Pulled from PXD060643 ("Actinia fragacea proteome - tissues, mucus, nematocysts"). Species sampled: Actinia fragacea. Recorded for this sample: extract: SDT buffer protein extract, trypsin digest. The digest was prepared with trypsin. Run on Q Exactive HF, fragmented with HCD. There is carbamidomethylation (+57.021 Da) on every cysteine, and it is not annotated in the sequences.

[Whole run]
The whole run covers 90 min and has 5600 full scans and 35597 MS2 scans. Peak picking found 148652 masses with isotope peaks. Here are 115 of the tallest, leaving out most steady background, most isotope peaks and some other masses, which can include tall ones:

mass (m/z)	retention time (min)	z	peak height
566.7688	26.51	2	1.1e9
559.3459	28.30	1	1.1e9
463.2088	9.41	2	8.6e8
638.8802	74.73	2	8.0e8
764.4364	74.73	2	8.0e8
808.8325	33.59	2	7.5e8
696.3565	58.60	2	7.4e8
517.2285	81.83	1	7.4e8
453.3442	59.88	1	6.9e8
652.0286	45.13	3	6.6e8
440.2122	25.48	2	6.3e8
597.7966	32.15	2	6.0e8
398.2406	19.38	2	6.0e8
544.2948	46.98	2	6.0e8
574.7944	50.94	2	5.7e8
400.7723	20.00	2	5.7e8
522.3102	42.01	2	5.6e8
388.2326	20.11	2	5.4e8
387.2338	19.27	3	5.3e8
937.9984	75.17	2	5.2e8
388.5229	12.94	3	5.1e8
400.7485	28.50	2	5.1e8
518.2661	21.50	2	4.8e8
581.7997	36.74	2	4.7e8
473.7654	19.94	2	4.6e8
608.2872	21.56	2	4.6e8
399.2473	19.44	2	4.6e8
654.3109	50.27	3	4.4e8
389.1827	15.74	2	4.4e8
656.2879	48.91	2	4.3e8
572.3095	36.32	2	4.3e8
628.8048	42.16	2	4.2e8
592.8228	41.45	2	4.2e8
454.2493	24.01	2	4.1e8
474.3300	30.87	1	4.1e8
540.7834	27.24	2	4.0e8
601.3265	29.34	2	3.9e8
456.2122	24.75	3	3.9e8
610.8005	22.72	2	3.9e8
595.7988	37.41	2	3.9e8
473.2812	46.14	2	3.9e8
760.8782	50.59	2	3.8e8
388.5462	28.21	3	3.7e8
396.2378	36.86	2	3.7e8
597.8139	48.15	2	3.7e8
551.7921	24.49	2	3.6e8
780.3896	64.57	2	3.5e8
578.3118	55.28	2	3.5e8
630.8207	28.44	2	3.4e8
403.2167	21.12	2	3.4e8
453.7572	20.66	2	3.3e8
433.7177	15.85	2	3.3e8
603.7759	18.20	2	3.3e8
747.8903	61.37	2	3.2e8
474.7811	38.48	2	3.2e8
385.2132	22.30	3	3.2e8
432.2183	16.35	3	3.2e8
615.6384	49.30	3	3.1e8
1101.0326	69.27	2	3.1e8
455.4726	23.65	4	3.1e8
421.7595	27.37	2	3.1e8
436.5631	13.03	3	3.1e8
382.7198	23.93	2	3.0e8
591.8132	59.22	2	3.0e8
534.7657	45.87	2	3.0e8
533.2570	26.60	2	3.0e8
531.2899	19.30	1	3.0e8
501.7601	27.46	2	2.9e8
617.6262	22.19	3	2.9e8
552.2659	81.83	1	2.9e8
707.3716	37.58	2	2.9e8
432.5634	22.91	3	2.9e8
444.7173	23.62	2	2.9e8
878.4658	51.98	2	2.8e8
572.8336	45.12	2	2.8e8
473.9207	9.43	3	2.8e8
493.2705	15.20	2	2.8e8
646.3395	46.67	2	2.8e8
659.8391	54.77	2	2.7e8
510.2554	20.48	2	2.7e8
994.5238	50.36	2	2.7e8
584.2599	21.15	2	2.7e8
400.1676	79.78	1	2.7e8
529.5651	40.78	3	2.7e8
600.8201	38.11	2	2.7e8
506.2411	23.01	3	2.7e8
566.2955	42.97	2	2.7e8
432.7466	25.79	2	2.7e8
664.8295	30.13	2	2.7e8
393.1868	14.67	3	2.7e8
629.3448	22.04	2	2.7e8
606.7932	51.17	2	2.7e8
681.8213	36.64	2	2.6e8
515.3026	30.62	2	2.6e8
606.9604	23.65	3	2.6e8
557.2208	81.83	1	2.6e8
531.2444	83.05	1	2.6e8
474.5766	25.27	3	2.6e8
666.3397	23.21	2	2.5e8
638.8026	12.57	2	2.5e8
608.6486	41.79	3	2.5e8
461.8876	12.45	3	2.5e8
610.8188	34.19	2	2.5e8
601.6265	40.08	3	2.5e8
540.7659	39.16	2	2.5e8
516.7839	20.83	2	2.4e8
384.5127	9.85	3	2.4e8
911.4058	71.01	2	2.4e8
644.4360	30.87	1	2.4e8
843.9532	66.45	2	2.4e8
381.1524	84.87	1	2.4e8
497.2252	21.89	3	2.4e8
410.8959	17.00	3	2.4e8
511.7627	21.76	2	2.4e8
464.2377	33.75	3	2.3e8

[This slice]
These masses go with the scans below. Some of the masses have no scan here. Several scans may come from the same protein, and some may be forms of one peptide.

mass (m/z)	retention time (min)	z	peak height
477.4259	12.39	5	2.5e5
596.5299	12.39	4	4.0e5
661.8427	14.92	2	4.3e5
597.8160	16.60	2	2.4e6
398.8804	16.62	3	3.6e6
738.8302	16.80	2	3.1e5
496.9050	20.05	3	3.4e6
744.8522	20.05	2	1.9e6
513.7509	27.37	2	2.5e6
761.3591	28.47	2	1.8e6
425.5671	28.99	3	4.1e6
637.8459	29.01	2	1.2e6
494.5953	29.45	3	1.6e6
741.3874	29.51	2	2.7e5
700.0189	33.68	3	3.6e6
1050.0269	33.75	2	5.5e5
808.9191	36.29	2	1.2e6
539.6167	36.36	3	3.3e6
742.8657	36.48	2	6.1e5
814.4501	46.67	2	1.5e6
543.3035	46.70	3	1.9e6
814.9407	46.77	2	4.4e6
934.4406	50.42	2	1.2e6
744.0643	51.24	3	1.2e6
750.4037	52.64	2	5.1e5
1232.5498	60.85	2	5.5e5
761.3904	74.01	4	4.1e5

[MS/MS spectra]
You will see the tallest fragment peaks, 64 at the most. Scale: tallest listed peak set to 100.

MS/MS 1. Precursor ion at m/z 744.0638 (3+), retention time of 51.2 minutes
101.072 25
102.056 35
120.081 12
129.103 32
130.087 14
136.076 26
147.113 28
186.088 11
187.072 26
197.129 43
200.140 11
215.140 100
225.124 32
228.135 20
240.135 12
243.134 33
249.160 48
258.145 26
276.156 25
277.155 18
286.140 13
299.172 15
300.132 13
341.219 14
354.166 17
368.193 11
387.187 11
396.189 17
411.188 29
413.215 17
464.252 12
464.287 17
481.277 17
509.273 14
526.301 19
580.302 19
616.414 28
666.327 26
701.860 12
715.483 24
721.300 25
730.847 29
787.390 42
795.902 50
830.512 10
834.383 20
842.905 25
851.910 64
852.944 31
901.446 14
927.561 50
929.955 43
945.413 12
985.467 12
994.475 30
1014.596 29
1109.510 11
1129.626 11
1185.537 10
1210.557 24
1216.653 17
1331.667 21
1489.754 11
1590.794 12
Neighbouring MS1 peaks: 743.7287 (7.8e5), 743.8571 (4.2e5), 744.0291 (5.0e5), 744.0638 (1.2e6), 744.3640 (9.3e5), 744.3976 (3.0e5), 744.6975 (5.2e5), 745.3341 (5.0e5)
Matches:
- IGQNLITSADSDSPDVSLLRK picked at isotope +1 (confidence 99%)
From: Nesprin-1-like (LOC116308019, A0A6P8J3K3, Actinia tenebrosa)
Assigned peaks: [(795.90, "y15^2"), (927.56, "y8"), (787.39, "y15-NH3^2"), (129.10, "y1-H2O"), (1014.60, "y9"), (147.11, "y1"), (616.41, "y5"), (101.07, "Q immonium"), (715.48, "y6"), (1331.67, "y12"), (526.30, "b5"), (464.29, "y8^2"), (1216.65, "y11"), (413.22, "b4"), (396.19, "b4-NH3"), (299.17, "b3"), (130.09, "y1-NH3"), (341.22, "internal-NLI"), (509.27, "b5-NH3"), (300.13, "internal-GQN"), (701.86, "y13^2"), (1590.79, "y15"), (1129.63, "y10"), (1489.75, "y14"), (200.14, "y3-NH3^2"), (830.51, "y7")]

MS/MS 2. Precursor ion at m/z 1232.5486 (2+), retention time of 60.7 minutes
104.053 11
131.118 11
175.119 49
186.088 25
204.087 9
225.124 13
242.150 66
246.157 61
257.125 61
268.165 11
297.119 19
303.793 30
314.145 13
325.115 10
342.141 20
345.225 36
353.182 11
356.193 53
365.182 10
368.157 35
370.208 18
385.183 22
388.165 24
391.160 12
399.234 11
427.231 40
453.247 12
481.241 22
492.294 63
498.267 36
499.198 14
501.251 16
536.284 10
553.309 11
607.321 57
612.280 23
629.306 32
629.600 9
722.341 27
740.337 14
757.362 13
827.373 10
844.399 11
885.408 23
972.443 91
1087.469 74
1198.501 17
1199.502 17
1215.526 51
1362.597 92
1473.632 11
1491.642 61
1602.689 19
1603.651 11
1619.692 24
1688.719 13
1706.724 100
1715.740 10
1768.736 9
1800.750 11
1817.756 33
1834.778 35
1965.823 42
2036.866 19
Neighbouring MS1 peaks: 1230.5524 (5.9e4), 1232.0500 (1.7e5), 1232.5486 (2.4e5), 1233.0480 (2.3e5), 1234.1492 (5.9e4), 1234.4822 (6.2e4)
Matches:
- LQNAAMQSQEFQDSYDDFVAR picked at isotope +1 (confidence 99%)
From: Nesprin-1-like (LOC116308019, A0A6P8J3K3, Actinia tenebrosa)
Assigned peaks: [(1706.72, "y14"), (1362.60, "y11"), (972.44, "b9"), (1087.47, "y9"), (242.15, "b2"), (492.29, "y4"), (257.13, "internal-NAA"), (246.16, "y2"), (1491.64, "b13"), (607.32, "y5"), (356.19, "b3"), (1215.53, "y10"), (175.12, "y1"), (1965.82, "y16"), (427.23, "b4"), (498.27, "b5"), (345.23, "y3"), (1834.78, "y15"), (1817.76, "y15-NH3"), (629.31, "b6"), (722.34, "y6"), (186.09, "internal-NA"), (388.17, "internal-NAAM"), (1619.69, "y13"), (612.28, "b6-NH3"), (885.41, "y7"), (481.24, "b5-NH3"), (385.18, "internal-QNAA"), (2036.87, "y17"), (1602.69, "y13-NH3"), (1199.50, "y10-NH3 isotope"), (1198.50, "y10-NH3"), (740.34, "b7-NH3"), (225.12, "b2-NH3"), (314.15, "internal-QNA"), (757.36, "b7"), (1688.72, "y14-H2O"), (391.16, "internal-FQD"), (1473.63, "b13-H2O"), (844.40, "b8"), (104.05, "M immonium"), (399.23, "a4"), (827.37, "b8-NH3")]

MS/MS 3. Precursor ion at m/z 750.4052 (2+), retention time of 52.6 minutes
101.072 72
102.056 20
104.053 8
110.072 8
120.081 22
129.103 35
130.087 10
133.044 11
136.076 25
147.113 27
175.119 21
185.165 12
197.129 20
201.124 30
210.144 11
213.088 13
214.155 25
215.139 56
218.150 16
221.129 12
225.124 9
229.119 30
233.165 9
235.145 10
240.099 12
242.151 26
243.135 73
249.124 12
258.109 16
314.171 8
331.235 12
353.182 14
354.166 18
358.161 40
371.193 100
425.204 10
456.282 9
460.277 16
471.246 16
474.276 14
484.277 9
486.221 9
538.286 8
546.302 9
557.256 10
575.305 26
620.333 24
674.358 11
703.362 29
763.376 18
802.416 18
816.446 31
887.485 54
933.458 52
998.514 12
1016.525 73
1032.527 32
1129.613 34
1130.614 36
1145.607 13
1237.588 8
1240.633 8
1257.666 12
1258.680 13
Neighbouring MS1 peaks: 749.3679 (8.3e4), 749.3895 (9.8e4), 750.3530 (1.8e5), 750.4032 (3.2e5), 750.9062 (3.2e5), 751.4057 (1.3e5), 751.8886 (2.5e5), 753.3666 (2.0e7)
Matches:
- LEQIEALQDEIAK (confidence 99%)
From: Nesprin-1-like (LOC116308019, A0A6P8J3K3, Actinia tenebrosa)
Assigned peaks: [(371.19, "b3"), (243.14, "b2"), (1016.53, "y9"), (101.07, "Q immonium"), (215.14, "a2"), (887.49, "y8"), (358.16, "internal-DEI"), (1130.61, "y10 isotope"), (129.10, "y1-H2O"), (1129.61, "y10"), (816.45, "y7"), (201.12, "y2-NH3"), (703.36, "y6"), (147.11, "y1"), (575.31, "y5"), (242.15, "internal-QI"), (214.16, "internal-QI-CO"), (620.33, "y11-H2O^2"), (102.06, "E immonium"), (354.17, "b3-NH3"), (258.11, "internal-EQ"), (460.28, "y4"), (218.15, "y2"), (353.18, "b3-H2O"), (1258.68, "y11 isotope"), (240.10, "internal-EQ-H2O"), (1257.67, "y11"), (998.51, "y9-H2O"), (331.24, "y3"), (130.09, "y1-NH3"), (484.28, "b4"), (225.12, "b2-H2O"), (456.28, "a4"), (486.22, "internal-LQDE"), (1240.63, "y11-NH3"), (314.17, "internal-IEA")]

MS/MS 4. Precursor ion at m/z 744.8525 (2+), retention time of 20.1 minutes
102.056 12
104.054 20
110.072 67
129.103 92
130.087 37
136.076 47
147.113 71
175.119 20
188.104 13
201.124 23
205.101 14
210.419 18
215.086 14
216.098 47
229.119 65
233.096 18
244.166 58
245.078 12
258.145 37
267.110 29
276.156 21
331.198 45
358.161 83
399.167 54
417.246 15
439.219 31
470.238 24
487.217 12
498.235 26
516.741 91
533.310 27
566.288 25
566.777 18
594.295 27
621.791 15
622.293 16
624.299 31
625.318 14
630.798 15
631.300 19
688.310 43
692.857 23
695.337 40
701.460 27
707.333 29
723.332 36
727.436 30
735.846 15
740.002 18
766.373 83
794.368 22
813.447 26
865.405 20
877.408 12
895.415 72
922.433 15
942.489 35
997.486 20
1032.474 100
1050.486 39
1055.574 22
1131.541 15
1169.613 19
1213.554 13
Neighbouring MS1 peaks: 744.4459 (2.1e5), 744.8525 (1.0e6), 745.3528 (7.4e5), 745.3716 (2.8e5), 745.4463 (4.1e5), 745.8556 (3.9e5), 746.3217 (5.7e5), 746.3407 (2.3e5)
Matches:
- IDEVHEAAGQYEK (confidence 99%)
From: Nesprin-1-like (LOC116308019, A0A6P8J3K3, Actinia tenebrosa)
Assigned peaks: [(1032.47, "y9"), (129.10, "y1-H2O"), (516.74, "y9^2"), (358.16, "b3"), (766.37, "y7"), (895.42, "y8"), (147.11, "y1"), (110.07, "H immonium"), (229.12, "b2"), (136.08, "Y immonium"), (688.31, "y12^2"), (695.34, "y6"), (1050.49, "b10"), (130.09, "y1-NH3"), (258.15, "y2-H2O"), (723.33, "b6"), (439.22, "y3"), (624.30, "y5"), (267.11, "internal-HE"), (201.12, "a2"), (794.37, "b7"), (276.16, "y2"), (865.41, "b8"), (631.30, "y11^2 isotope"), (622.29, "y11-H2O^2 isotope"), (735.85, "p-H2O^2"), (1131.54, "y10"), (922.43, "b9"), (621.79, "y11-H2O^2"), (630.80, "y11^2"), (1213.55, "b11"), (102.06, "E immonium"), (245.08, "internal-DE"), (877.41, "y8-H2O")]

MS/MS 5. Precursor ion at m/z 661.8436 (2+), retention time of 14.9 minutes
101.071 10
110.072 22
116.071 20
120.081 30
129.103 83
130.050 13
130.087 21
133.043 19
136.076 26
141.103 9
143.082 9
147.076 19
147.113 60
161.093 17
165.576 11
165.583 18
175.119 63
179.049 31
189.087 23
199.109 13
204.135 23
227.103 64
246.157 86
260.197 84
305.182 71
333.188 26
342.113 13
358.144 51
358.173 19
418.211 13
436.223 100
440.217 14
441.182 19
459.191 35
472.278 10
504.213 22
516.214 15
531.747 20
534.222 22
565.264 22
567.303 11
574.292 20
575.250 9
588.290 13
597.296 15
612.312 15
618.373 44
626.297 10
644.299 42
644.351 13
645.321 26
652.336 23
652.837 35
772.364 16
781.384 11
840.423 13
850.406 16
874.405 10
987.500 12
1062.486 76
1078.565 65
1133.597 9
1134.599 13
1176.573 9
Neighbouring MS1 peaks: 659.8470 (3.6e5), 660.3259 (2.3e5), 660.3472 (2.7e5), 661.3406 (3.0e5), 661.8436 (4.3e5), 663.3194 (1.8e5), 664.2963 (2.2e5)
Matches:
- STFDDRKPDIK picked at isotope +1 (confidence 55%)
From: Nesprin-1-like (LOC116308019, A0A6P8J3K3, Actinia tenebrosa), if the peptide is right
Assigned peaks: [(260.20, "y2"), (129.10, "y1-H2O"), (1062.49, "b9"), (147.11, "y1"), (652.84, "p-H2O^2 isotope"), (120.08, "F immonium"), (189.09, "b2"), (652.34, "p-H2O^2"), (130.09, "y1-NH3"), (531.75, "b9^2"), (161.09, "a2"), (850.41, "b7"), (588.29, "b10^2"), (1134.60, "y9 isotope"), (567.30, "y9^2"), (472.28, "y4"), (1133.60, "y9")]

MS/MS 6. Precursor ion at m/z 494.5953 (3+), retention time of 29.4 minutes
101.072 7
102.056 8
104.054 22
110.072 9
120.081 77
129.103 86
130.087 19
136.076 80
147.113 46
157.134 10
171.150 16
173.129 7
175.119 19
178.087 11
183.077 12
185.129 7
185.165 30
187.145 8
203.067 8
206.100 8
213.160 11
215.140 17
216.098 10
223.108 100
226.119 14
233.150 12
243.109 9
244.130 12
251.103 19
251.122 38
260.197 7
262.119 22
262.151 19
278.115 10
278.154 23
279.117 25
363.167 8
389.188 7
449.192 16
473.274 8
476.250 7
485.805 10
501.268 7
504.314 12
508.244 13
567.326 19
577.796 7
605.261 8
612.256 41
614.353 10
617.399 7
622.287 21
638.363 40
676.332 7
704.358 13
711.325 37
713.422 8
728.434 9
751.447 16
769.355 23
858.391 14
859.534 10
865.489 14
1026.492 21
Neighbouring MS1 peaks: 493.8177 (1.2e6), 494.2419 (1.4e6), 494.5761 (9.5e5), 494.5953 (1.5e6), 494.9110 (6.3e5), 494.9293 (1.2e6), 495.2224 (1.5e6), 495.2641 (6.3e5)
Matches:
- IVDKGTVFNTEMK (confidence 99%)
From: Nesprin-1-like (LOC116308019, A0A6P8J3K3, Actinia tenebrosa)
Assigned peaks: [(129.10, "y1-H2O"), (120.08, "F immonium"), (147.11, "y1"), (185.17, "a2"), (278.15, "y2"), (769.36, "y6"), (104.05, "M immonium"), (622.29, "y5"), (1026.49, "y9"), (130.09, "y1-NH3"), (508.24, "y4"), (213.16, "b2"), (614.35, "b6"), (363.17, "internal-FNT"), (102.06, "E immonium"), (713.42, "b7"), (605.26, "y5-NH3"), (577.80, "y10^2"), (676.33, "y12-NH3^2"), (389.19, "y3-H2O")]

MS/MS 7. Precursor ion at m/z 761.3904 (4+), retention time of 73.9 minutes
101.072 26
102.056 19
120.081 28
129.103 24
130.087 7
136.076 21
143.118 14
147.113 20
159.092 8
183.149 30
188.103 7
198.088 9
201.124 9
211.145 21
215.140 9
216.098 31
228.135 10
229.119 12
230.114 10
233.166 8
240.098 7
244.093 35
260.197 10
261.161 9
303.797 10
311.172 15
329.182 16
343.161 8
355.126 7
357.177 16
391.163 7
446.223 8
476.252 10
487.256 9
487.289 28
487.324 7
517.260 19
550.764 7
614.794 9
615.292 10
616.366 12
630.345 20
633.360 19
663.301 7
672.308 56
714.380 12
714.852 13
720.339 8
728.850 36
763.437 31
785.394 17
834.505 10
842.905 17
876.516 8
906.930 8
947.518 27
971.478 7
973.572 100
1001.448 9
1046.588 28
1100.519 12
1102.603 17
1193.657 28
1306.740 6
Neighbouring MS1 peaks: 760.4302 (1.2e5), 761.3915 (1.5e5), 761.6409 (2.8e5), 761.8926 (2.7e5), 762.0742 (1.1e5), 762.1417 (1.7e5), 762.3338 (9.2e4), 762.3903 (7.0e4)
Matches:
- KQKEDNEEVQDLIDQQEPIFENLLK (confidence 99%)
From: Nesprin-1-like (LOC116308019, A0A6P8J3K3, Actinia tenebrosa)
Assigned peaks: [(973.57, "y8"), (672.31, "b11^2"), (728.85, "b12^2"), (244.09, "internal-NE"), (216.10, "internal-NE-CO"), (763.44, "y6"), (183.15, "internal-PI-CO"), (487.29, "y8^2"), (120.08, "F immonium"), (101.07, "Q immonium"), (129.10, "y1-H2O"), (211.15, "internal-PI"), (147.11, "y1"), (102.06, "E immonium"), (785.39, "b13^2"), (842.91, "b14^2"), (357.18, "internal-EVQ"), (616.37, "y5"), (1100.52, "b9"), (714.38, "internal-PIFENL"), (229.12, "internal-EV"), (615.29, "b10^2 isotope"), (260.20, "y2"), (228.14, "internal-VQ"), (261.16, "internal-IF"), (201.12, "internal-EV-CO"), (614.79, "b10^2"), (1001.45, "b8"), (487.26, "internal-EPIF"), (720.34, "b12-NH3^2"), (906.93, "b15^2"), (233.17, "internal-IF-CO"), (876.52, "y7"), (343.16, "internal-VQD"), (487.32, "y4"), (391.16, "internal-FEN"), (130.09, "y1-NH3"), (663.30, "b11-H2O^2"), (550.76, "b9^2")]

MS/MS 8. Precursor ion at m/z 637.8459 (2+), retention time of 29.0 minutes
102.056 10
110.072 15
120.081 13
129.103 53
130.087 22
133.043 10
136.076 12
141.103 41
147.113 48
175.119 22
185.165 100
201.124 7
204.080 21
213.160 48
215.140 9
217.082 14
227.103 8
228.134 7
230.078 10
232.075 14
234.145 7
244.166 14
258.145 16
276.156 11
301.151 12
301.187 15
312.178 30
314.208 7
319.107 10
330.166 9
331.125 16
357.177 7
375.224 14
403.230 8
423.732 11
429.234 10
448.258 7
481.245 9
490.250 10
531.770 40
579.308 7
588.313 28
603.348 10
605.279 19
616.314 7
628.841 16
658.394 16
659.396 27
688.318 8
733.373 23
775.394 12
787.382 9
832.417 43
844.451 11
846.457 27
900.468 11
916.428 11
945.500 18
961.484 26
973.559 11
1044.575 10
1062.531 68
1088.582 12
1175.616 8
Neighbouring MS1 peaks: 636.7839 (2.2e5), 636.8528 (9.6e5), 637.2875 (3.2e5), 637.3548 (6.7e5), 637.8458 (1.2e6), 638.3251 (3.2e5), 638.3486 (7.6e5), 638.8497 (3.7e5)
Matches:
- VLTDLKDDVEK (confidence 99%)
From: Nesprin-1-like (LOC116308019, A0A6P8J3K3, Actinia tenebrosa)
Assigned peaks: [(185.17, "a2"), (1062.53, "y9"), (129.10, "y1-H2O"), (147.11, "y1"), (213.16, "b2"), (531.77, "y9^2"), (588.31, "y10^2"), (846.46, "y7"), (961.48, "y8"), (733.37, "y6"), (130.09, "y1-NH3"), (605.28, "y5"), (258.15, "y2-H2O"), (628.84, "p-H2O^2"), (217.08, "internal-TD"), (375.22, "y3"), (423.73, "y7^2"), (900.47, "b8"), (276.16, "y2"), (429.23, "b4"), (490.25, "y4"), (102.06, "E immonium"), (330.17, "internal-LTD"), (215.14, "internal-LT"), (481.25, "y8^2"), (1175.62, "y10"), (314.21, "b3"), (579.31, "y10-H2O^2")]

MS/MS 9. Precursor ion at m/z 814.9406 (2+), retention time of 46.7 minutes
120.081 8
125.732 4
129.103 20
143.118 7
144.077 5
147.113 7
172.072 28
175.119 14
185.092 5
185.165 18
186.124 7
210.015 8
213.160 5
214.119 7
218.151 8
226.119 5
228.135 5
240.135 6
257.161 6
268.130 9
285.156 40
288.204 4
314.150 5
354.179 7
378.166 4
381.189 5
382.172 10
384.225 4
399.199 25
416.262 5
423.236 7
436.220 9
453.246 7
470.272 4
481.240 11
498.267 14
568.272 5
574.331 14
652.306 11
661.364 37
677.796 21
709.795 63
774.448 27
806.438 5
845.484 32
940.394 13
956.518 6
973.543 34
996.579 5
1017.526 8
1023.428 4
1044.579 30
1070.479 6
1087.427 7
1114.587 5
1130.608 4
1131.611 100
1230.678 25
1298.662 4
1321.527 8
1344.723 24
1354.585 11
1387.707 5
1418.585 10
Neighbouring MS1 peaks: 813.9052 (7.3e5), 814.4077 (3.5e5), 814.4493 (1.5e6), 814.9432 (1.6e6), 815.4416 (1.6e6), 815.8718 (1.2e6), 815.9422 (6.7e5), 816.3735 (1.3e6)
Matches:
- KLEQIEALQ(+0.98)DEIAK (confidence 65%)
From: Nesprin-1-like (LOC116308019, A0A6P8J3K3, Actinia tenebrosa), if the peptide is right
Assigned peaks: [(129.10, "y1-H2O"), (436.22, "y8-NH3^2"), (218.15, "y2"), (1017.53, "y9"), (147.11, "y1"), (1387.71, "y12"), (806.44, "p-NH3^2"), (1298.66, "b11"), (1130.61, "y10")]

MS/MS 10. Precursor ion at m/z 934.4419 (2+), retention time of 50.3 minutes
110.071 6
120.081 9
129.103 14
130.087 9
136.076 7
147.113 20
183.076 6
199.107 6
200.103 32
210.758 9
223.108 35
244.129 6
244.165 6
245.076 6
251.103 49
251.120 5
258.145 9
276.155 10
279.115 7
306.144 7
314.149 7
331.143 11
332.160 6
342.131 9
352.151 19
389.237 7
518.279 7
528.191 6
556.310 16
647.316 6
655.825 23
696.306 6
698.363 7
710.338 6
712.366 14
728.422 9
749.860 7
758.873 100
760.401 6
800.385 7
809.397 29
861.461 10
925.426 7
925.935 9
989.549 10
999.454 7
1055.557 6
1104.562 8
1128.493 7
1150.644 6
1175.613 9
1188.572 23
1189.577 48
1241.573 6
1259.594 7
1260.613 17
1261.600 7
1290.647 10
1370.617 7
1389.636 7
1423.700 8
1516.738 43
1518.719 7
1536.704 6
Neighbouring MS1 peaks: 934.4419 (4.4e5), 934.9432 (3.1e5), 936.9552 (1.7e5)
Matches:
- SYTPEDADKTLEELEK (confidence 99%)
From: Nesprin-1-like (LOC116308019, A0A6P8J3K3, Actinia tenebrosa)
Assigned peaks: [(758.87, "y13^2"), (251.10, "b2"), (1516.74, "y13"), (223.11, "a2"), (809.40, "y14^2"), (147.11, "y1"), (352.15, "b3"), (129.10, "y1-H2O"), (1290.65, "y11"), (989.55, "y8"), (276.16, "y2"), (861.46, "y7"), (925.94, "p-NH3^2"), (1175.61, "y10"), (342.13, "internal-PED"), (258.15, "y2-H2O"), (130.09, "y1-NH3"), (1104.56, "y9"), (389.24, "y3"), (518.28, "y4"), (136.08, "Y immonium"), (800.39, "y14-H2O^2"), (925.43, "p-H2O^2"), (749.86, "y13-H2O^2"), (244.13, "internal-DK"), (528.19, "internal-PEDAD"), (647.32, "y5"), (760.40, "y6"), (199.11, "internal-TP"), (710.34, "y12^2"), (245.08, "internal-ED")]

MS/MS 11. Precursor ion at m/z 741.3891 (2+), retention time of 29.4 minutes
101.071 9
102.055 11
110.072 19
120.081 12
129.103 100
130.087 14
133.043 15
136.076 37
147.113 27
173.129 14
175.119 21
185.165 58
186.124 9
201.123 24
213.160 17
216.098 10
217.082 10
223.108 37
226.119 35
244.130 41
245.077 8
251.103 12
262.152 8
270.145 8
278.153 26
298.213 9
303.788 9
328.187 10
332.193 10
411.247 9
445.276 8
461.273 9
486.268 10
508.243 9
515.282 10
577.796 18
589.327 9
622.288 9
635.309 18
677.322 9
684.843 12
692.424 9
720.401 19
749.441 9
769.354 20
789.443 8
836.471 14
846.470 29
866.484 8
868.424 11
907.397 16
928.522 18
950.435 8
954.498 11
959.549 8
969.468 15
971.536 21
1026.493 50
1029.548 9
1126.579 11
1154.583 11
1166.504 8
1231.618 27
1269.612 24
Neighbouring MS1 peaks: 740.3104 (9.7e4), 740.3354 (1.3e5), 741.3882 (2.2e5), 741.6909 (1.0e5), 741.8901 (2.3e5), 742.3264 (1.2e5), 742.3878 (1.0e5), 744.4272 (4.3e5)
The same neutral mass as scan 6, at another charge and at about the same time. The peaks in common include scan 6's b2, y1, y2, y4, y5, y6, y9 and y10^2.
Matches:
- IVDKGTVFNTEMK (confidence 99%)
From: Nesprin-1-like (LOC116308019, A0A6P8J3K3, Actinia tenebrosa)
Assigned peaks: [(129.10, "y1-H2O"), (185.17, "a2"), (1026.49, "y9"), (147.11, "y1"), (278.15, "y2"), (1269.61, "y11"), (769.35, "y6"), (635.31, "y11^2"), (577.80, "y10^2"), (213.16, "b2"), (969.47, "y8"), (130.09, "y1-NH3"), (684.84, "y12^2"), (120.08, "F immonium"), (1154.58, "y10"), (868.42, "y7"), (102.06, "E immonium"), (328.19, "b3"), (622.29, "y5"), (508.24, "y4")]

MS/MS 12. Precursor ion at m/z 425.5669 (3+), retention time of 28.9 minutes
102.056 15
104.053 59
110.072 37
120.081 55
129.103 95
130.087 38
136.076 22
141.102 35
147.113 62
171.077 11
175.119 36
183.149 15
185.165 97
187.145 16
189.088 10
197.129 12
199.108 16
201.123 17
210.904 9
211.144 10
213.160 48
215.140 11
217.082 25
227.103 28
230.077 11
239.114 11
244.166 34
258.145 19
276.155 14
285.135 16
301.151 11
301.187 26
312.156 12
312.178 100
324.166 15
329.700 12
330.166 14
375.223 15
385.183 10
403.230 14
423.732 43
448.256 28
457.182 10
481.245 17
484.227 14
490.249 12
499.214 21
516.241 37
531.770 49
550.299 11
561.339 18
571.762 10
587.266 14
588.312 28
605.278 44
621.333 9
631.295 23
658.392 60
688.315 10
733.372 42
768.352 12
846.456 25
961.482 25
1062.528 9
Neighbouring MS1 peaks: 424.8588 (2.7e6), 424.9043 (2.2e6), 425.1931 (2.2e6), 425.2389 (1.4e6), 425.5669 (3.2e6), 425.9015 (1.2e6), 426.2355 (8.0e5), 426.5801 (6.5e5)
Same neutral mass as scan 8, in a different charge state and at about the same time. Shared peaks include scan 8's y6, y7, y7^2, y8, y8^2, y9, y9^2 and y10^2.
Matches:
- VLTDLKDDVEK (confidence 99%)
From: Nesprin-1-like (LOC116308019, A0A6P8J3K3, Actinia tenebrosa)
Assigned peaks: [(185.17, "a2"), (129.10, "y1-H2O"), (147.11, "y1"), (531.77, "y9^2"), (213.16, "b2"), (605.28, "y5"), (423.73, "y7^2"), (733.37, "y6"), (130.09, "y1-NH3"), (588.31, "y10^2"), (846.46, "y7"), (961.48, "y8"), (258.15, "y2-H2O"), (481.25, "y8^2"), (375.22, "y3"), (102.06, "E immonium"), (330.17, "internal-LTD"), (276.16, "y2"), (587.27, "y5-H2O"), (312.16, "internal-LTD-H2O"), (490.25, "y4"), (1062.53, "y9")]

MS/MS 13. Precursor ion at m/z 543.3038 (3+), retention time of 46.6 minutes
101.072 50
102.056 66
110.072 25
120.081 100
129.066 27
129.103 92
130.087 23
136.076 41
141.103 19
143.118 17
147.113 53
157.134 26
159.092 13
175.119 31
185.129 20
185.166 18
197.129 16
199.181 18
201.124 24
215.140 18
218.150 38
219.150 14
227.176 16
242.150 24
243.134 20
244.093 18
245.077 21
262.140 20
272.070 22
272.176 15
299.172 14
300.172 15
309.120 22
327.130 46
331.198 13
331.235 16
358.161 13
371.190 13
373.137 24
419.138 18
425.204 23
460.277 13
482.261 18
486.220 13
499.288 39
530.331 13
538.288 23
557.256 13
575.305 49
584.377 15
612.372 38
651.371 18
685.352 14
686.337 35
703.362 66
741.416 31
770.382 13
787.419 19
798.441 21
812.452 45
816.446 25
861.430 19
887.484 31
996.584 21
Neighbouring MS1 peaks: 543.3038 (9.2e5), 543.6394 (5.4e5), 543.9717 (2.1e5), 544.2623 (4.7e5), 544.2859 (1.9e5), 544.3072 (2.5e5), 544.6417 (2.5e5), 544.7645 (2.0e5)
Relative to scan 3, this peptide measures about 128.09 Da heavier. Shared peaks include scan 3's y1, y2, y3, y4, y5, y6, y7 and y8. Moved by the same mass: scan 3's b3 to 499.29 (b4 here), b4 to 612.37 (b5 here).
Matches:
- KLEQIEALQDEIAK (confidence 99%)
From: Nesprin-1-like (LOC116308019, A0A6P8J3K3, Actinia tenebrosa)
Assigned peaks: [(129.10, "y1-H2O"), (703.36, "y6"), (102.06, "E immonium"), (147.11, "y1"), (101.07, "Q immonium"), (575.31, "y5"), (812.45, "b7"), (499.29, "b4"), (218.15, "y2"), (612.37, "b5"), (686.34, "y6-NH3"), (741.42, "b6"), (887.48, "y8"), (816.45, "y7"), (373.14, "internal-QDE"), (201.12, "y2-NH3"), (130.09, "y1-NH3"), (798.44, "y7-H2O"), (482.26, "b4-NH3"), (331.24, "y3"), (584.38, "a5"), (685.35, "y6-H2O"), (371.19, "internal-LEQ"), (358.16, "internal-DEI"), (486.22, "internal-LQDE"), (460.28, "y4")]

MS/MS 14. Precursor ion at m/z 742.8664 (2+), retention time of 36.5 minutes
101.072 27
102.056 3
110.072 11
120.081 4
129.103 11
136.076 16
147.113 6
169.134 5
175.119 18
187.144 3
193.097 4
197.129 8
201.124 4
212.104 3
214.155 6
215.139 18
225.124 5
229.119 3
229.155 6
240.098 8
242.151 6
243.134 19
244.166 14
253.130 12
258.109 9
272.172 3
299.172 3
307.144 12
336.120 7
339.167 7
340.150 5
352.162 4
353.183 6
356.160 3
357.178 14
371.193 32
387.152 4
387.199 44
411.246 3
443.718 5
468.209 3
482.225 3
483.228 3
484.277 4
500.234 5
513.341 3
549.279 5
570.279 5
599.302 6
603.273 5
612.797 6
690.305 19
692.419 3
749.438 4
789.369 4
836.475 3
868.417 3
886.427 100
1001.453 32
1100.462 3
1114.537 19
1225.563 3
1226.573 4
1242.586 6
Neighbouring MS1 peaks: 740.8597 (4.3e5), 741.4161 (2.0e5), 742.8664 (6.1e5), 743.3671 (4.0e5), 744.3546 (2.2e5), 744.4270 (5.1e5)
Matches:
- IEQLDPVSTDPDR (confidence 99%)
From: Nesprin-1-like (LOC116308019, A0A6P8J3K3, Actinia tenebrosa)
Assigned peaks: [(886.43, "y8"), (387.20, "y3"), (371.19, "b3"), (1001.45, "y9"), (101.07, "Q immonium"), (243.13, "b2"), (1114.54, "y10"), (690.31, "y6"), (175.12, "y1"), (215.14, "a2"), (357.18, "internal-QLD"), (258.11, "internal-EQ"), (197.13, "internal-PV"), (240.10, "internal-EQ-H2O"), (612.80, "y11-H2O^2"), (353.18, "b3-H2O"), (214.16, "internal-QL-CO"), (242.15, "internal-QL"), (1242.59, "y11"), (599.30, "b5"), (169.13, "internal-PV-CO"), (225.12, "b2-H2O"), (443.72, "y8^2"), (500.23, "internal-PVSTD"), (603.27, "y5"), (789.37, "y7"), (201.12, "internal-LD-CO"), (1226.57, "y11-NH3 isotope"), (484.28, "b4"), (102.06, "E immonium"), (229.12, "internal-LD"), (868.42, "y8-H2O"), (1225.56, "y11-NH3")]

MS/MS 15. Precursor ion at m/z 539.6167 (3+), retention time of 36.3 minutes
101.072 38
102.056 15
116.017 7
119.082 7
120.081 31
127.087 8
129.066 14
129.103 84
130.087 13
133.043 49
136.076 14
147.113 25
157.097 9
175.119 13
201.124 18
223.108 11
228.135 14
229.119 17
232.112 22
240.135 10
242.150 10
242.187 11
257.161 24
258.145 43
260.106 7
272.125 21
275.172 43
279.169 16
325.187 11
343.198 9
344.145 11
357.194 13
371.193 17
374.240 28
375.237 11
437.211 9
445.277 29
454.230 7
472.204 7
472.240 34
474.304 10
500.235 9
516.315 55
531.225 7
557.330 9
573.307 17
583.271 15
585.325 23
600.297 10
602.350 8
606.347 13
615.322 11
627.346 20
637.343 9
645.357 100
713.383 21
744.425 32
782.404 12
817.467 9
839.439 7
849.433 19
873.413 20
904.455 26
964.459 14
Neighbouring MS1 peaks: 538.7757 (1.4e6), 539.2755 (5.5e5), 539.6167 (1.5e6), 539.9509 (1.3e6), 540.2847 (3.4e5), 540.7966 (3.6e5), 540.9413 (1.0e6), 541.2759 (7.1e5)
Matches:
- LKDDIQCVEAAVQK (confidence 99%)
From: Nesprin-1-like (LOC116308019, A0A6P8J3K3, Actinia tenebrosa)
Assigned peaks: [(645.36, "y6"), (129.10, "y1-H2O"), (516.32, "y5"), (133.04, "C(cam) immonium"), (258.15, "y2-NH3"), (275.17, "y2"), (101.07, "Q immonium"), (472.24, "b4"), (744.43, "y7"), (445.28, "y4"), (374.24, "y3"), (904.46, "y8"), (147.11, "y1"), (257.16, "y2-H2O"), (585.33, "b5"), (232.11, "internal-CV-CO"), (272.13, "internal-EAA"), (713.38, "b6"), (873.41, "b7"), (627.35, "y6-H2O"), (201.12, "internal-DI-CO"), (573.31, "y10^2"), (371.19, "internal-VEAA"), (229.12, "internal-DI"), (102.06, "E immonium"), (228.14, "internal-VQ"), (130.09, "y1-NH3"), (357.19, "b6^2"), (344.15, "internal-DDI"), (242.19, "b2"), (242.15, "internal-IQ"), (437.21, "b7^2"), (557.33, "a5"), (454.23, "b4-H2O"), (472.20, "internal-DDIQ"), (260.11, "internal-CV")]

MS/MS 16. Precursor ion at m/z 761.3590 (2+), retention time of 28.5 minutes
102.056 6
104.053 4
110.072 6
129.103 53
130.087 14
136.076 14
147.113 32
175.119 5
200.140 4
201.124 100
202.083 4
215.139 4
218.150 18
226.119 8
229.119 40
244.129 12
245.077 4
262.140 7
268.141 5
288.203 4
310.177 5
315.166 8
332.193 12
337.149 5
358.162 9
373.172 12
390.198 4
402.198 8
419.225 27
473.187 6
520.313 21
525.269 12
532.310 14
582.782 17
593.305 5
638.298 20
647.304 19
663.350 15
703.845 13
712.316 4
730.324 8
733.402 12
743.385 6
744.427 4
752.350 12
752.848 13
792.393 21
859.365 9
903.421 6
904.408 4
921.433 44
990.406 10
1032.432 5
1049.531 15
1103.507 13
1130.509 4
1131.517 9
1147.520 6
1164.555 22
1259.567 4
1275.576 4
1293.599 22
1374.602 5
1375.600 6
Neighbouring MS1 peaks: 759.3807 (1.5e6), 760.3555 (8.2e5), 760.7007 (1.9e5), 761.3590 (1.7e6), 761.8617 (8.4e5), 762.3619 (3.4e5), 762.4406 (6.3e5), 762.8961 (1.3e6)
Matches:
- DIEDKEEMLSNAK (confidence 99%)
From: Nesprin-1-like (LOC116308019, A0A6P8J3K3, Actinia tenebrosa)
Assigned peaks: [(201.12, "a2"), (129.10, "y1-H2O"), (921.43, "y8"), (229.12, "b2"), (147.11, "y1"), (419.23, "y4"), (1164.56, "y10"), (1293.60, "y11"), (792.39, "y7"), (638.30, "y11-H2O^2"), (647.30, "y11^2"), (218.15, "y2"), (582.78, "y10^2"), (1049.53, "y9"), (663.35, "y6"), (532.31, "y5"), (130.09, "y1-NH3"), (752.85, "p-NH3^2"), (703.85, "y12^2"), (332.19, "y3"), (373.17, "internal-EDK"), (244.13, "internal-DK"), (752.35, "p-H2O^2"), (525.27, "y9^2"), (990.41, "b8"), (358.16, "b3"), (859.37, "b7"), (315.17, "y3-NH3"), (402.20, "y4-NH3"), (730.32, "b6"), (903.42, "y8-H2O"), (473.19, "b4"), (1375.60, "b12"), (1147.52, "y10-NH3"), (102.06, "E immonium"), (202.08, "internal-SN"), (104.05, "M immonium"), (712.32, "b6-H2O"), (200.14, "y2-H2O"), (245.08, "internal-ED"), (904.41, "y8-NH3")]

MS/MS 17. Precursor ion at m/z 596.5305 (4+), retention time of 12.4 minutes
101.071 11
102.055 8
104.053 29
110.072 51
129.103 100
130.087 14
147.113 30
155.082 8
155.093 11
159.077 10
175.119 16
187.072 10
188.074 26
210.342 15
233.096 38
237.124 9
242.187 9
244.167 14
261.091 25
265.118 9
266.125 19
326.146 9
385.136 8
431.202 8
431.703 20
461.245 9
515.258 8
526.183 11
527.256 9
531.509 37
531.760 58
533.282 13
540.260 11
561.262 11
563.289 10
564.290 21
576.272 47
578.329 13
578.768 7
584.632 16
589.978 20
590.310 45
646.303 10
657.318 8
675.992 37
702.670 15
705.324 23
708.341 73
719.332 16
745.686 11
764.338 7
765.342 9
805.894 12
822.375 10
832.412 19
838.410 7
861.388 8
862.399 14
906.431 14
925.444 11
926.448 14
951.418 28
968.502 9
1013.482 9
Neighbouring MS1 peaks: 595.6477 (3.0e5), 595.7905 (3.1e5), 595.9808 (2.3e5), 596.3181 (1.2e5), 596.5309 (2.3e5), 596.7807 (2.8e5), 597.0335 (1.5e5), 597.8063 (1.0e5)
Matches:
- MEPGDDKEQHQQKLEETNAR (confidence 90%)
From: Nesprin-1-like (LOC116308019, A0A6P8J3K3, Actinia tenebrosa)
Assigned peaks: [(708.34, "y18^3"), (531.76, "y18^4 isotope"), (110.07, "H immonium"), (233.10, "a2"), (531.51, "y18^4"), (675.99, "y17^3"), (104.05, "M immonium"), (261.09, "b2"), (832.41, "y7"), (719.33, "y6"), (175.12, "y1"), (805.89, "y13^2"), (101.07, "Q immonium"), (1013.48, "y17^2"), (461.25, "y4"), (385.14, "internal-PGDD"), (102.06, "E immonium")]

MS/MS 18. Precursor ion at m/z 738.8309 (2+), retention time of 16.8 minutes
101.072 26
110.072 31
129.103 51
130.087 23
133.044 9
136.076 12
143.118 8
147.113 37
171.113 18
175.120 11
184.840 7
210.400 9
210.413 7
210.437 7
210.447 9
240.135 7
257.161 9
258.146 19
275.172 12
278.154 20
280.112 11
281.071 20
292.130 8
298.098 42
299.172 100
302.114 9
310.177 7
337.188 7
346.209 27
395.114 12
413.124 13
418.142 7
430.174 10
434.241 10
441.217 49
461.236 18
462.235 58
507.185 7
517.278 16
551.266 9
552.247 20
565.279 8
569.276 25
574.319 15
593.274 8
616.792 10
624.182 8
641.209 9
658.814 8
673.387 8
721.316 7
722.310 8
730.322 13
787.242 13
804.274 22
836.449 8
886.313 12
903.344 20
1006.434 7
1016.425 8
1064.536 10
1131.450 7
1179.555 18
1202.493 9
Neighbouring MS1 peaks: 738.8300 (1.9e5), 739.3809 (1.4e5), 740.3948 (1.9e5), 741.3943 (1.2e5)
Matches:
- CHDNNYVIDAQK (confidence 99%)
From: Nesprin-1-like (LOC116308019, A0A6P8J3K3, Actinia tenebrosa)
Assigned peaks: [(129.10, "y1-H2O"), (298.10, "b2"), (147.11, "y1"), (110.07, "H immonium"), (346.21, "y3"), (101.07, "Q immonium"), (130.09, "y1-NH3"), (804.27, "b6"), (903.34, "b7"), (258.15, "y2-NH3"), (461.24, "y4"), (1179.56, "y10"), (574.32, "y5"), (413.12, "b3"), (787.24, "b6-NH3"), (730.32, "p-NH3^2"), (275.17, "y2"), (136.08, "Y immonium"), (886.31, "b7-NH3"), (395.11, "b3-H2O"), (1064.54, "y9"), (133.04, "a1"), (641.21, "b5"), (257.16, "y2-H2O"), (1202.49, "b10"), (1016.43, "b8"), (658.81, "y11^2"), (836.45, "y7"), (624.18, "b5-NH3"), (673.39, "y6"), (1131.45, "b9"), (507.19, "internal-DNNY")]

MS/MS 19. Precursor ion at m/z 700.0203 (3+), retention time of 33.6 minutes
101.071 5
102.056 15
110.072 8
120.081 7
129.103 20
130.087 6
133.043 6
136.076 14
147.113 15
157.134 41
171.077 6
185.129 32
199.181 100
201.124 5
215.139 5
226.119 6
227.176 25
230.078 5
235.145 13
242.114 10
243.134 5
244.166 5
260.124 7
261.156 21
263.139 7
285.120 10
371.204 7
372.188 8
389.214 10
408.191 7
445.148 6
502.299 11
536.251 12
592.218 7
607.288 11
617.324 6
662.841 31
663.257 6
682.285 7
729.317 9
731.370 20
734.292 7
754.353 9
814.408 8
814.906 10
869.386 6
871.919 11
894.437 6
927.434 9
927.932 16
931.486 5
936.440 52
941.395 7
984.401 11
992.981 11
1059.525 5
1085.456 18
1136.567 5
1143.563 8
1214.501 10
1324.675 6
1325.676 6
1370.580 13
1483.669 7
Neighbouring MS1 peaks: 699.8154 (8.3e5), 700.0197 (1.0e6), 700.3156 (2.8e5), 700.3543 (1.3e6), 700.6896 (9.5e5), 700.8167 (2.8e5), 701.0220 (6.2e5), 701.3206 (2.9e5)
Matches:
- LIEDNVRDPDTVNDIQNK (confidence 99%)
From: Nesprin-1-like (LOC116308019, A0A6P8J3K3, Actinia tenebrosa)
Assigned peaks: [(199.18, "a2"), (936.44, "y16^2"), (227.18, "b2"), (261.16, "y2"), (129.10, "y1-H2O"), (731.37, "y6"), (927.93, "y16-NH3^2"), (102.06, "E immonium"), (147.11, "y1"), (992.98, "y17^2"), (502.30, "y4"), (871.92, "y15^2"), (814.91, "y14^2 isotope"), (389.21, "y3"), (927.43, "y16-H2O^2"), (372.19, "y3-NH3"), (814.41, "y14^2"), (1143.56, "y10"), (371.20, "y3-H2O"), (130.09, "y1-NH3"), (617.32, "y5"), (215.14, "internal-IE-CO"), (243.13, "internal-IE"), (201.12, "internal-TV"), (931.49, "y8"), (230.08, "internal-DN"), (101.07, "Q immonium")]

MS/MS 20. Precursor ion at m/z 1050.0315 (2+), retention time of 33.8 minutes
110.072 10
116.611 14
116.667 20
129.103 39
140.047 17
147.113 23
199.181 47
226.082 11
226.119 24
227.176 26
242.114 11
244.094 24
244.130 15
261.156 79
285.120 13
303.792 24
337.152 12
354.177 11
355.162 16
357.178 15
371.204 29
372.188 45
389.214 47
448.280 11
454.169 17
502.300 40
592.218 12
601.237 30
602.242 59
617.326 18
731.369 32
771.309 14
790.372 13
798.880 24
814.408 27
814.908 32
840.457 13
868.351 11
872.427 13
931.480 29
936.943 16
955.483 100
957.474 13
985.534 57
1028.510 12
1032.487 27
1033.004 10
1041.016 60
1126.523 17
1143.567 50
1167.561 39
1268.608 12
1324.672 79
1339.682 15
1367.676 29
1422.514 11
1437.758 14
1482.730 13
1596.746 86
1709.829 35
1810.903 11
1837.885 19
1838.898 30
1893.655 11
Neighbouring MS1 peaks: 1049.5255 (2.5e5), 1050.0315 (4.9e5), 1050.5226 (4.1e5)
Matches:
- LIEDNVRDPDTVNDIQNK picked at isotope +1 (confidence 99%)
From: Nesprin-1-like (LOC116308019, A0A6P8J3K3, Actinia tenebrosa)
Assigned peaks: [(955.48, "b8"), (1596.75, "b14"), (261.16, "y2"), (1041.02, "p-NH3^2"), (1143.57, "y10"), (389.21, "y3"), (199.18, "a2"), (372.19, "y3-NH3"), (502.30, "y4"), (129.10, "y1-H2O"), (1167.56, "b10"), (1709.83, "b15"), (731.37, "y6"), (814.91, "y14^2 isotope"), (1838.90, "b16 isotope"), (371.20, "y3-H2O"), (931.48, "y8"), (1367.68, "b12"), (814.41, "y14^2"), (227.18, "b2"), (798.88, "b14^2"), (147.11, "y1"), (1837.89, "b16"), (617.33, "y5"), (1126.52, "y10-NH3"), (244.13, "y2-NH3"), (357.18, "internal-DIQ"), (1339.68, "a12"), (790.37, "b14-NH3^2"), (840.46, "b7"), (1028.51, "y9-H2O"), (1268.61, "b11")]

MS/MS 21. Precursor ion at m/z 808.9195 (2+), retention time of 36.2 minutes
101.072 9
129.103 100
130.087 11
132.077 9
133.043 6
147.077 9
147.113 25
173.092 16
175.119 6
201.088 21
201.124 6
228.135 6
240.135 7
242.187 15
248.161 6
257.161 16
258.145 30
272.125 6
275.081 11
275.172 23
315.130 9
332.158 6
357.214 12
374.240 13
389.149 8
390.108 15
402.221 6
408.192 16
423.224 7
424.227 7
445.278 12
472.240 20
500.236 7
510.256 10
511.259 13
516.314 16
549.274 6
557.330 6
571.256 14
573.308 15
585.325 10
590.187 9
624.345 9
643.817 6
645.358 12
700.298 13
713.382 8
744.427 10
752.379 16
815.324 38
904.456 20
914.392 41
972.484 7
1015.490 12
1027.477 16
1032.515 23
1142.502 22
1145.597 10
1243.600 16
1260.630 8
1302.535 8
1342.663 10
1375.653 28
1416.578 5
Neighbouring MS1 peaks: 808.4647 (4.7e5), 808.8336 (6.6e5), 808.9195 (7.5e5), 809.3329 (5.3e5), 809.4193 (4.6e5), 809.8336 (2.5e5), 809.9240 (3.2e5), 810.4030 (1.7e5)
Same neutral mass as scan 15, at another charge and at about the same time. The peaks in common include scan 15's y2, y3, y4, y5, y6, y7, y8 and y10^2.
Matches:
- LKDDIQCVEAAVQK (confidence 99%)
From: Nesprin-1-like (LOC116308019, A0A6P8J3K3, Actinia tenebrosa)
Assigned peaks: [(129.10, "y1-H2O"), (258.15, "y2-NH3"), (1375.65, "y12"), (147.11, "y1"), (275.17, "y2"), (1032.52, "y9"), (201.09, "internal-EA"), (904.46, "y8"), (472.24, "b4"), (257.16, "y2-H2O"), (752.38, "y13^2"), (173.09, "internal-EA-CO"), (516.31, "y5"), (1243.60, "b11"), (573.31, "y10^2"), (242.19, "b2"), (374.24, "y3"), (445.28, "y4"), (645.36, "y6"), (357.21, "b3"), (1015.49, "y9-NH3"), (130.09, "y1-NH3"), (1342.66, "b12"), (585.33, "b5"), (744.43, "y7"), (1145.60, "y10"), (101.07, "Q immonium"), (1260.63, "y11"), (713.38, "b6"), (389.15, "internal-CVE"), (972.48, "b8"), (557.33, "a5"), (272.13, "internal-EAA"), (228.14, "internal-VQ"), (133.04, "C(cam) immonium")]

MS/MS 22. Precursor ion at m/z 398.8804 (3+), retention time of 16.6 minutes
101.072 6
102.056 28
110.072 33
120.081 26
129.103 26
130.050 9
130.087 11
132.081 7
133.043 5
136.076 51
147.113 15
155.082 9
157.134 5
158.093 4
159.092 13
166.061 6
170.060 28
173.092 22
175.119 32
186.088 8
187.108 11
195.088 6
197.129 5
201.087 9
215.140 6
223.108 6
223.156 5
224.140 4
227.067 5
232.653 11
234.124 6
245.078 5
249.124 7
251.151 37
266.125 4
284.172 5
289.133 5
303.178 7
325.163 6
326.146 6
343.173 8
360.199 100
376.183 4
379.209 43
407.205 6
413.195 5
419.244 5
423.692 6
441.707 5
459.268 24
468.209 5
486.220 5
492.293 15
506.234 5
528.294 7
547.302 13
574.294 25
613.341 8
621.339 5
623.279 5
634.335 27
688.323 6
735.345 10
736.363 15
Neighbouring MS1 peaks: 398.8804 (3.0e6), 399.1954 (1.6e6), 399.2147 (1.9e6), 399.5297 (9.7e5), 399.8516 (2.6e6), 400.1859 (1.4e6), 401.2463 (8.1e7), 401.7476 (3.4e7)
Matches:
- LHQLEDVGQR (confidence 99%)
From: Nesprin-1-like (LOC116308019, A0A6P8J3K3, Actinia tenebrosa)
Assigned peaks: [(360.20, "y3"), (379.21, "b3"), (251.15, "b2"), (110.07, "H immonium"), (175.12, "y1"), (102.06, "E immonium"), (574.29, "y5"), (459.27, "y4"), (736.36, "b6"), (492.29, "b4"), (343.17, "y3-NH3"), (186.09, "internal-GQ"), (303.18, "y2"), (101.07, "Q immonium"), (621.34, "b5"), (227.07, "internal-ED-H2O"), (486.22, "internal-QLED"), (223.16, "a2"), (245.08, "internal-ED"), (158.09, "y1-NH3"), (266.13, "internal-HQ")]

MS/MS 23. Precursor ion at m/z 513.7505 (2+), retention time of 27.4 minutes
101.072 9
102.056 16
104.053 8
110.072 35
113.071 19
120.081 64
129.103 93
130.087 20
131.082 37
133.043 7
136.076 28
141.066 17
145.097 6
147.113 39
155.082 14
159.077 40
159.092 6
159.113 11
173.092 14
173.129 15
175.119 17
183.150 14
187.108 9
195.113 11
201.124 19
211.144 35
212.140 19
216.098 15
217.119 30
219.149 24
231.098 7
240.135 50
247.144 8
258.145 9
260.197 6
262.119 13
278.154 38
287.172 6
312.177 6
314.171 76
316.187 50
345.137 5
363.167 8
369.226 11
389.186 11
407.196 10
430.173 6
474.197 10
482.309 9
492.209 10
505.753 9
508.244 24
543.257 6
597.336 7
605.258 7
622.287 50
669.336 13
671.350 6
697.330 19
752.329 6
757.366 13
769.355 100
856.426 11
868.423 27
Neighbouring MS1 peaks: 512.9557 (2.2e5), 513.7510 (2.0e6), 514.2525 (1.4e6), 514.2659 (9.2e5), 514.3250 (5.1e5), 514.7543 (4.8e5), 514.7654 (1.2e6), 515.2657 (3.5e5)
Against scan 11, the neutral mass is about 455.28 Da lighter. Recurring here: that scan's y1, y2, y4, y5, y6 and y7.
Matches:
- GTVFNTEMK (confidence 99%)
From: Nesprin-1-like (LOC116308019, A0A6P8J3K3, Actinia tenebrosa)
Assigned peaks: [(769.36, "y6"), (129.10, "y1-H2O"), (120.08, "F immonium"), (240.14, "b3-H2O"), (622.29, "y5"), (159.08, "b2"), (147.11, "y1"), (278.15, "y2"), (131.08, "a2"), (868.42, "y7"), (219.15, "internal-VF-CO"), (508.24, "y4"), (130.09, "y1-NH3"), (201.12, "internal-TV"), (141.07, "b2-H2O"), (102.06, "E immonium"), (216.10, "internal-NT"), (173.13, "internal-TV-CO"), (262.12, "internal-FN"), (389.19, "y3-H2O"), (407.20, "y3"), (492.21, "internal-FNTE"), (258.15, "b3"), (247.14, "internal-VF"), (104.05, "M immonium"), (363.17, "internal-FNT"), (605.26, "y5-NH3"), (231.10, "internal-TE"), (752.33, "y6-NH3")]

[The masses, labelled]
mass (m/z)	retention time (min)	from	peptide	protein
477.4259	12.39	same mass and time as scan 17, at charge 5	MEPGDDKEQHQQKLEETNAR	Nesprin-1-like (A0A6P8J3K3)
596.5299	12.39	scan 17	MEPGDDKEQHQQKLEETNAR	Nesprin-1-like (A0A6P8J3K3)
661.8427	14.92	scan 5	STFDDRKPDIK picked at isotope +1 (uncertain)	Nesprin-1-like (A0A6P8J3K3), if the peptide is right
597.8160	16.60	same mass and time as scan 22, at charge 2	LHQLEDVGQR	Nesprin-1-like (A0A6P8J3K3)
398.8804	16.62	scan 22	LHQLEDVGQR	Nesprin-1-like (A0A6P8J3K3)
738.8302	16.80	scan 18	CHDNNYVIDAQK	Nesprin-1-like (A0A6P8J3K3)
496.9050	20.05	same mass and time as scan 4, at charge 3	IDEVHEAAGQYEK	Nesprin-1-like (A0A6P8J3K3)
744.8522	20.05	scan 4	IDEVHEAAGQYEK	Nesprin-1-like (A0A6P8J3K3)
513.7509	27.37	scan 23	GTVFNTEMK	Nesprin-1-like (A0A6P8J3K3)
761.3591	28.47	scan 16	DIEDKEEMLSNAK	Nesprin-1-like (A0A6P8J3K3)
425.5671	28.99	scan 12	VLTDLKDDVEK	Nesprin-1-like (A0A6P8J3K3)
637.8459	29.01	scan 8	VLTDLKDDVEK	Nesprin-1-like (A0A6P8J3K3)
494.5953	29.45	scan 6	IVDKGTVFNTEMK	Nesprin-1-like (A0A6P8J3K3)
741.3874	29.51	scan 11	IVDKGTVFNTEMK	Nesprin-1-like (A0A6P8J3K3)
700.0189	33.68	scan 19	LIEDNVRDPDTVNDIQNK	Nesprin-1-like (A0A6P8J3K3)
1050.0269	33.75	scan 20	LIEDNVRDPDTVNDIQNK picked at isotope +1	Nesprin-1-like (A0A6P8J3K3)
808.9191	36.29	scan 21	LKDDIQCVEAAVQK	Nesprin-1-like (A0A6P8J3K3)
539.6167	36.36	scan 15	LKDDIQCVEAAVQK	Nesprin-1-like (A0A6P8J3K3)
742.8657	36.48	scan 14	IEQLDPVSTDPDR	Nesprin-1-like (A0A6P8J3K3)
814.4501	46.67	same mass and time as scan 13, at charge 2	KLEQIEALQDEIAK	Nesprin-1-like (A0A6P8J3K3)
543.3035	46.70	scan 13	KLEQIEALQDEIAK	Nesprin-1-like (A0A6P8J3K3)
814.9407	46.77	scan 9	KLEQIEALQ(+0.98)DEIAK (uncertain)	Nesprin-1-like (A0A6P8J3K3), if the peptide is right
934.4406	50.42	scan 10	SYTPEDADKTLEELEK	Nesprin-1-like (A0A6P8J3K3)
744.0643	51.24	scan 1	IGQNLITSADSDSPDVSLLRK picked at isotope +1	Nesprin-1-like (A0A6P8J3K3)
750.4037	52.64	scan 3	LEQIEALQDEIAK	Nesprin-1-like (A0A6P8J3K3)
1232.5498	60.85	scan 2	LQNAAMQSQEFQDSYDDFVAR picked at isotope +1	Nesprin-1-like (A0A6P8J3K3)
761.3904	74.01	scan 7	KQKEDNEEVQDLIDQQEPIFENLLK	Nesprin-1-like (A0A6P8J3K3)

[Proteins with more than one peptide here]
- Scans 1, 2, 3, 4, 6, 7, 8, 10, 11, 12, 13, 14, 15, 16, 17, 18, 19, 20, 21, 22 and 23: 17 peptides of Nesprin-1-like (LOC116308019, A0A6P8J3K3, Actinia tenebrosa). These scans cover residues 7631-7651, 7677-7689, 7718-7731, 7862-7881, 7896-7908, 7931-7946, 8142-8154, 8176-8203, 8225-8245, 8268-8292, 8382-8392, 8411-8422, 8435-8447 and 8453-8466 of its 13081 residues. Scans 5 and 9 may belong here too.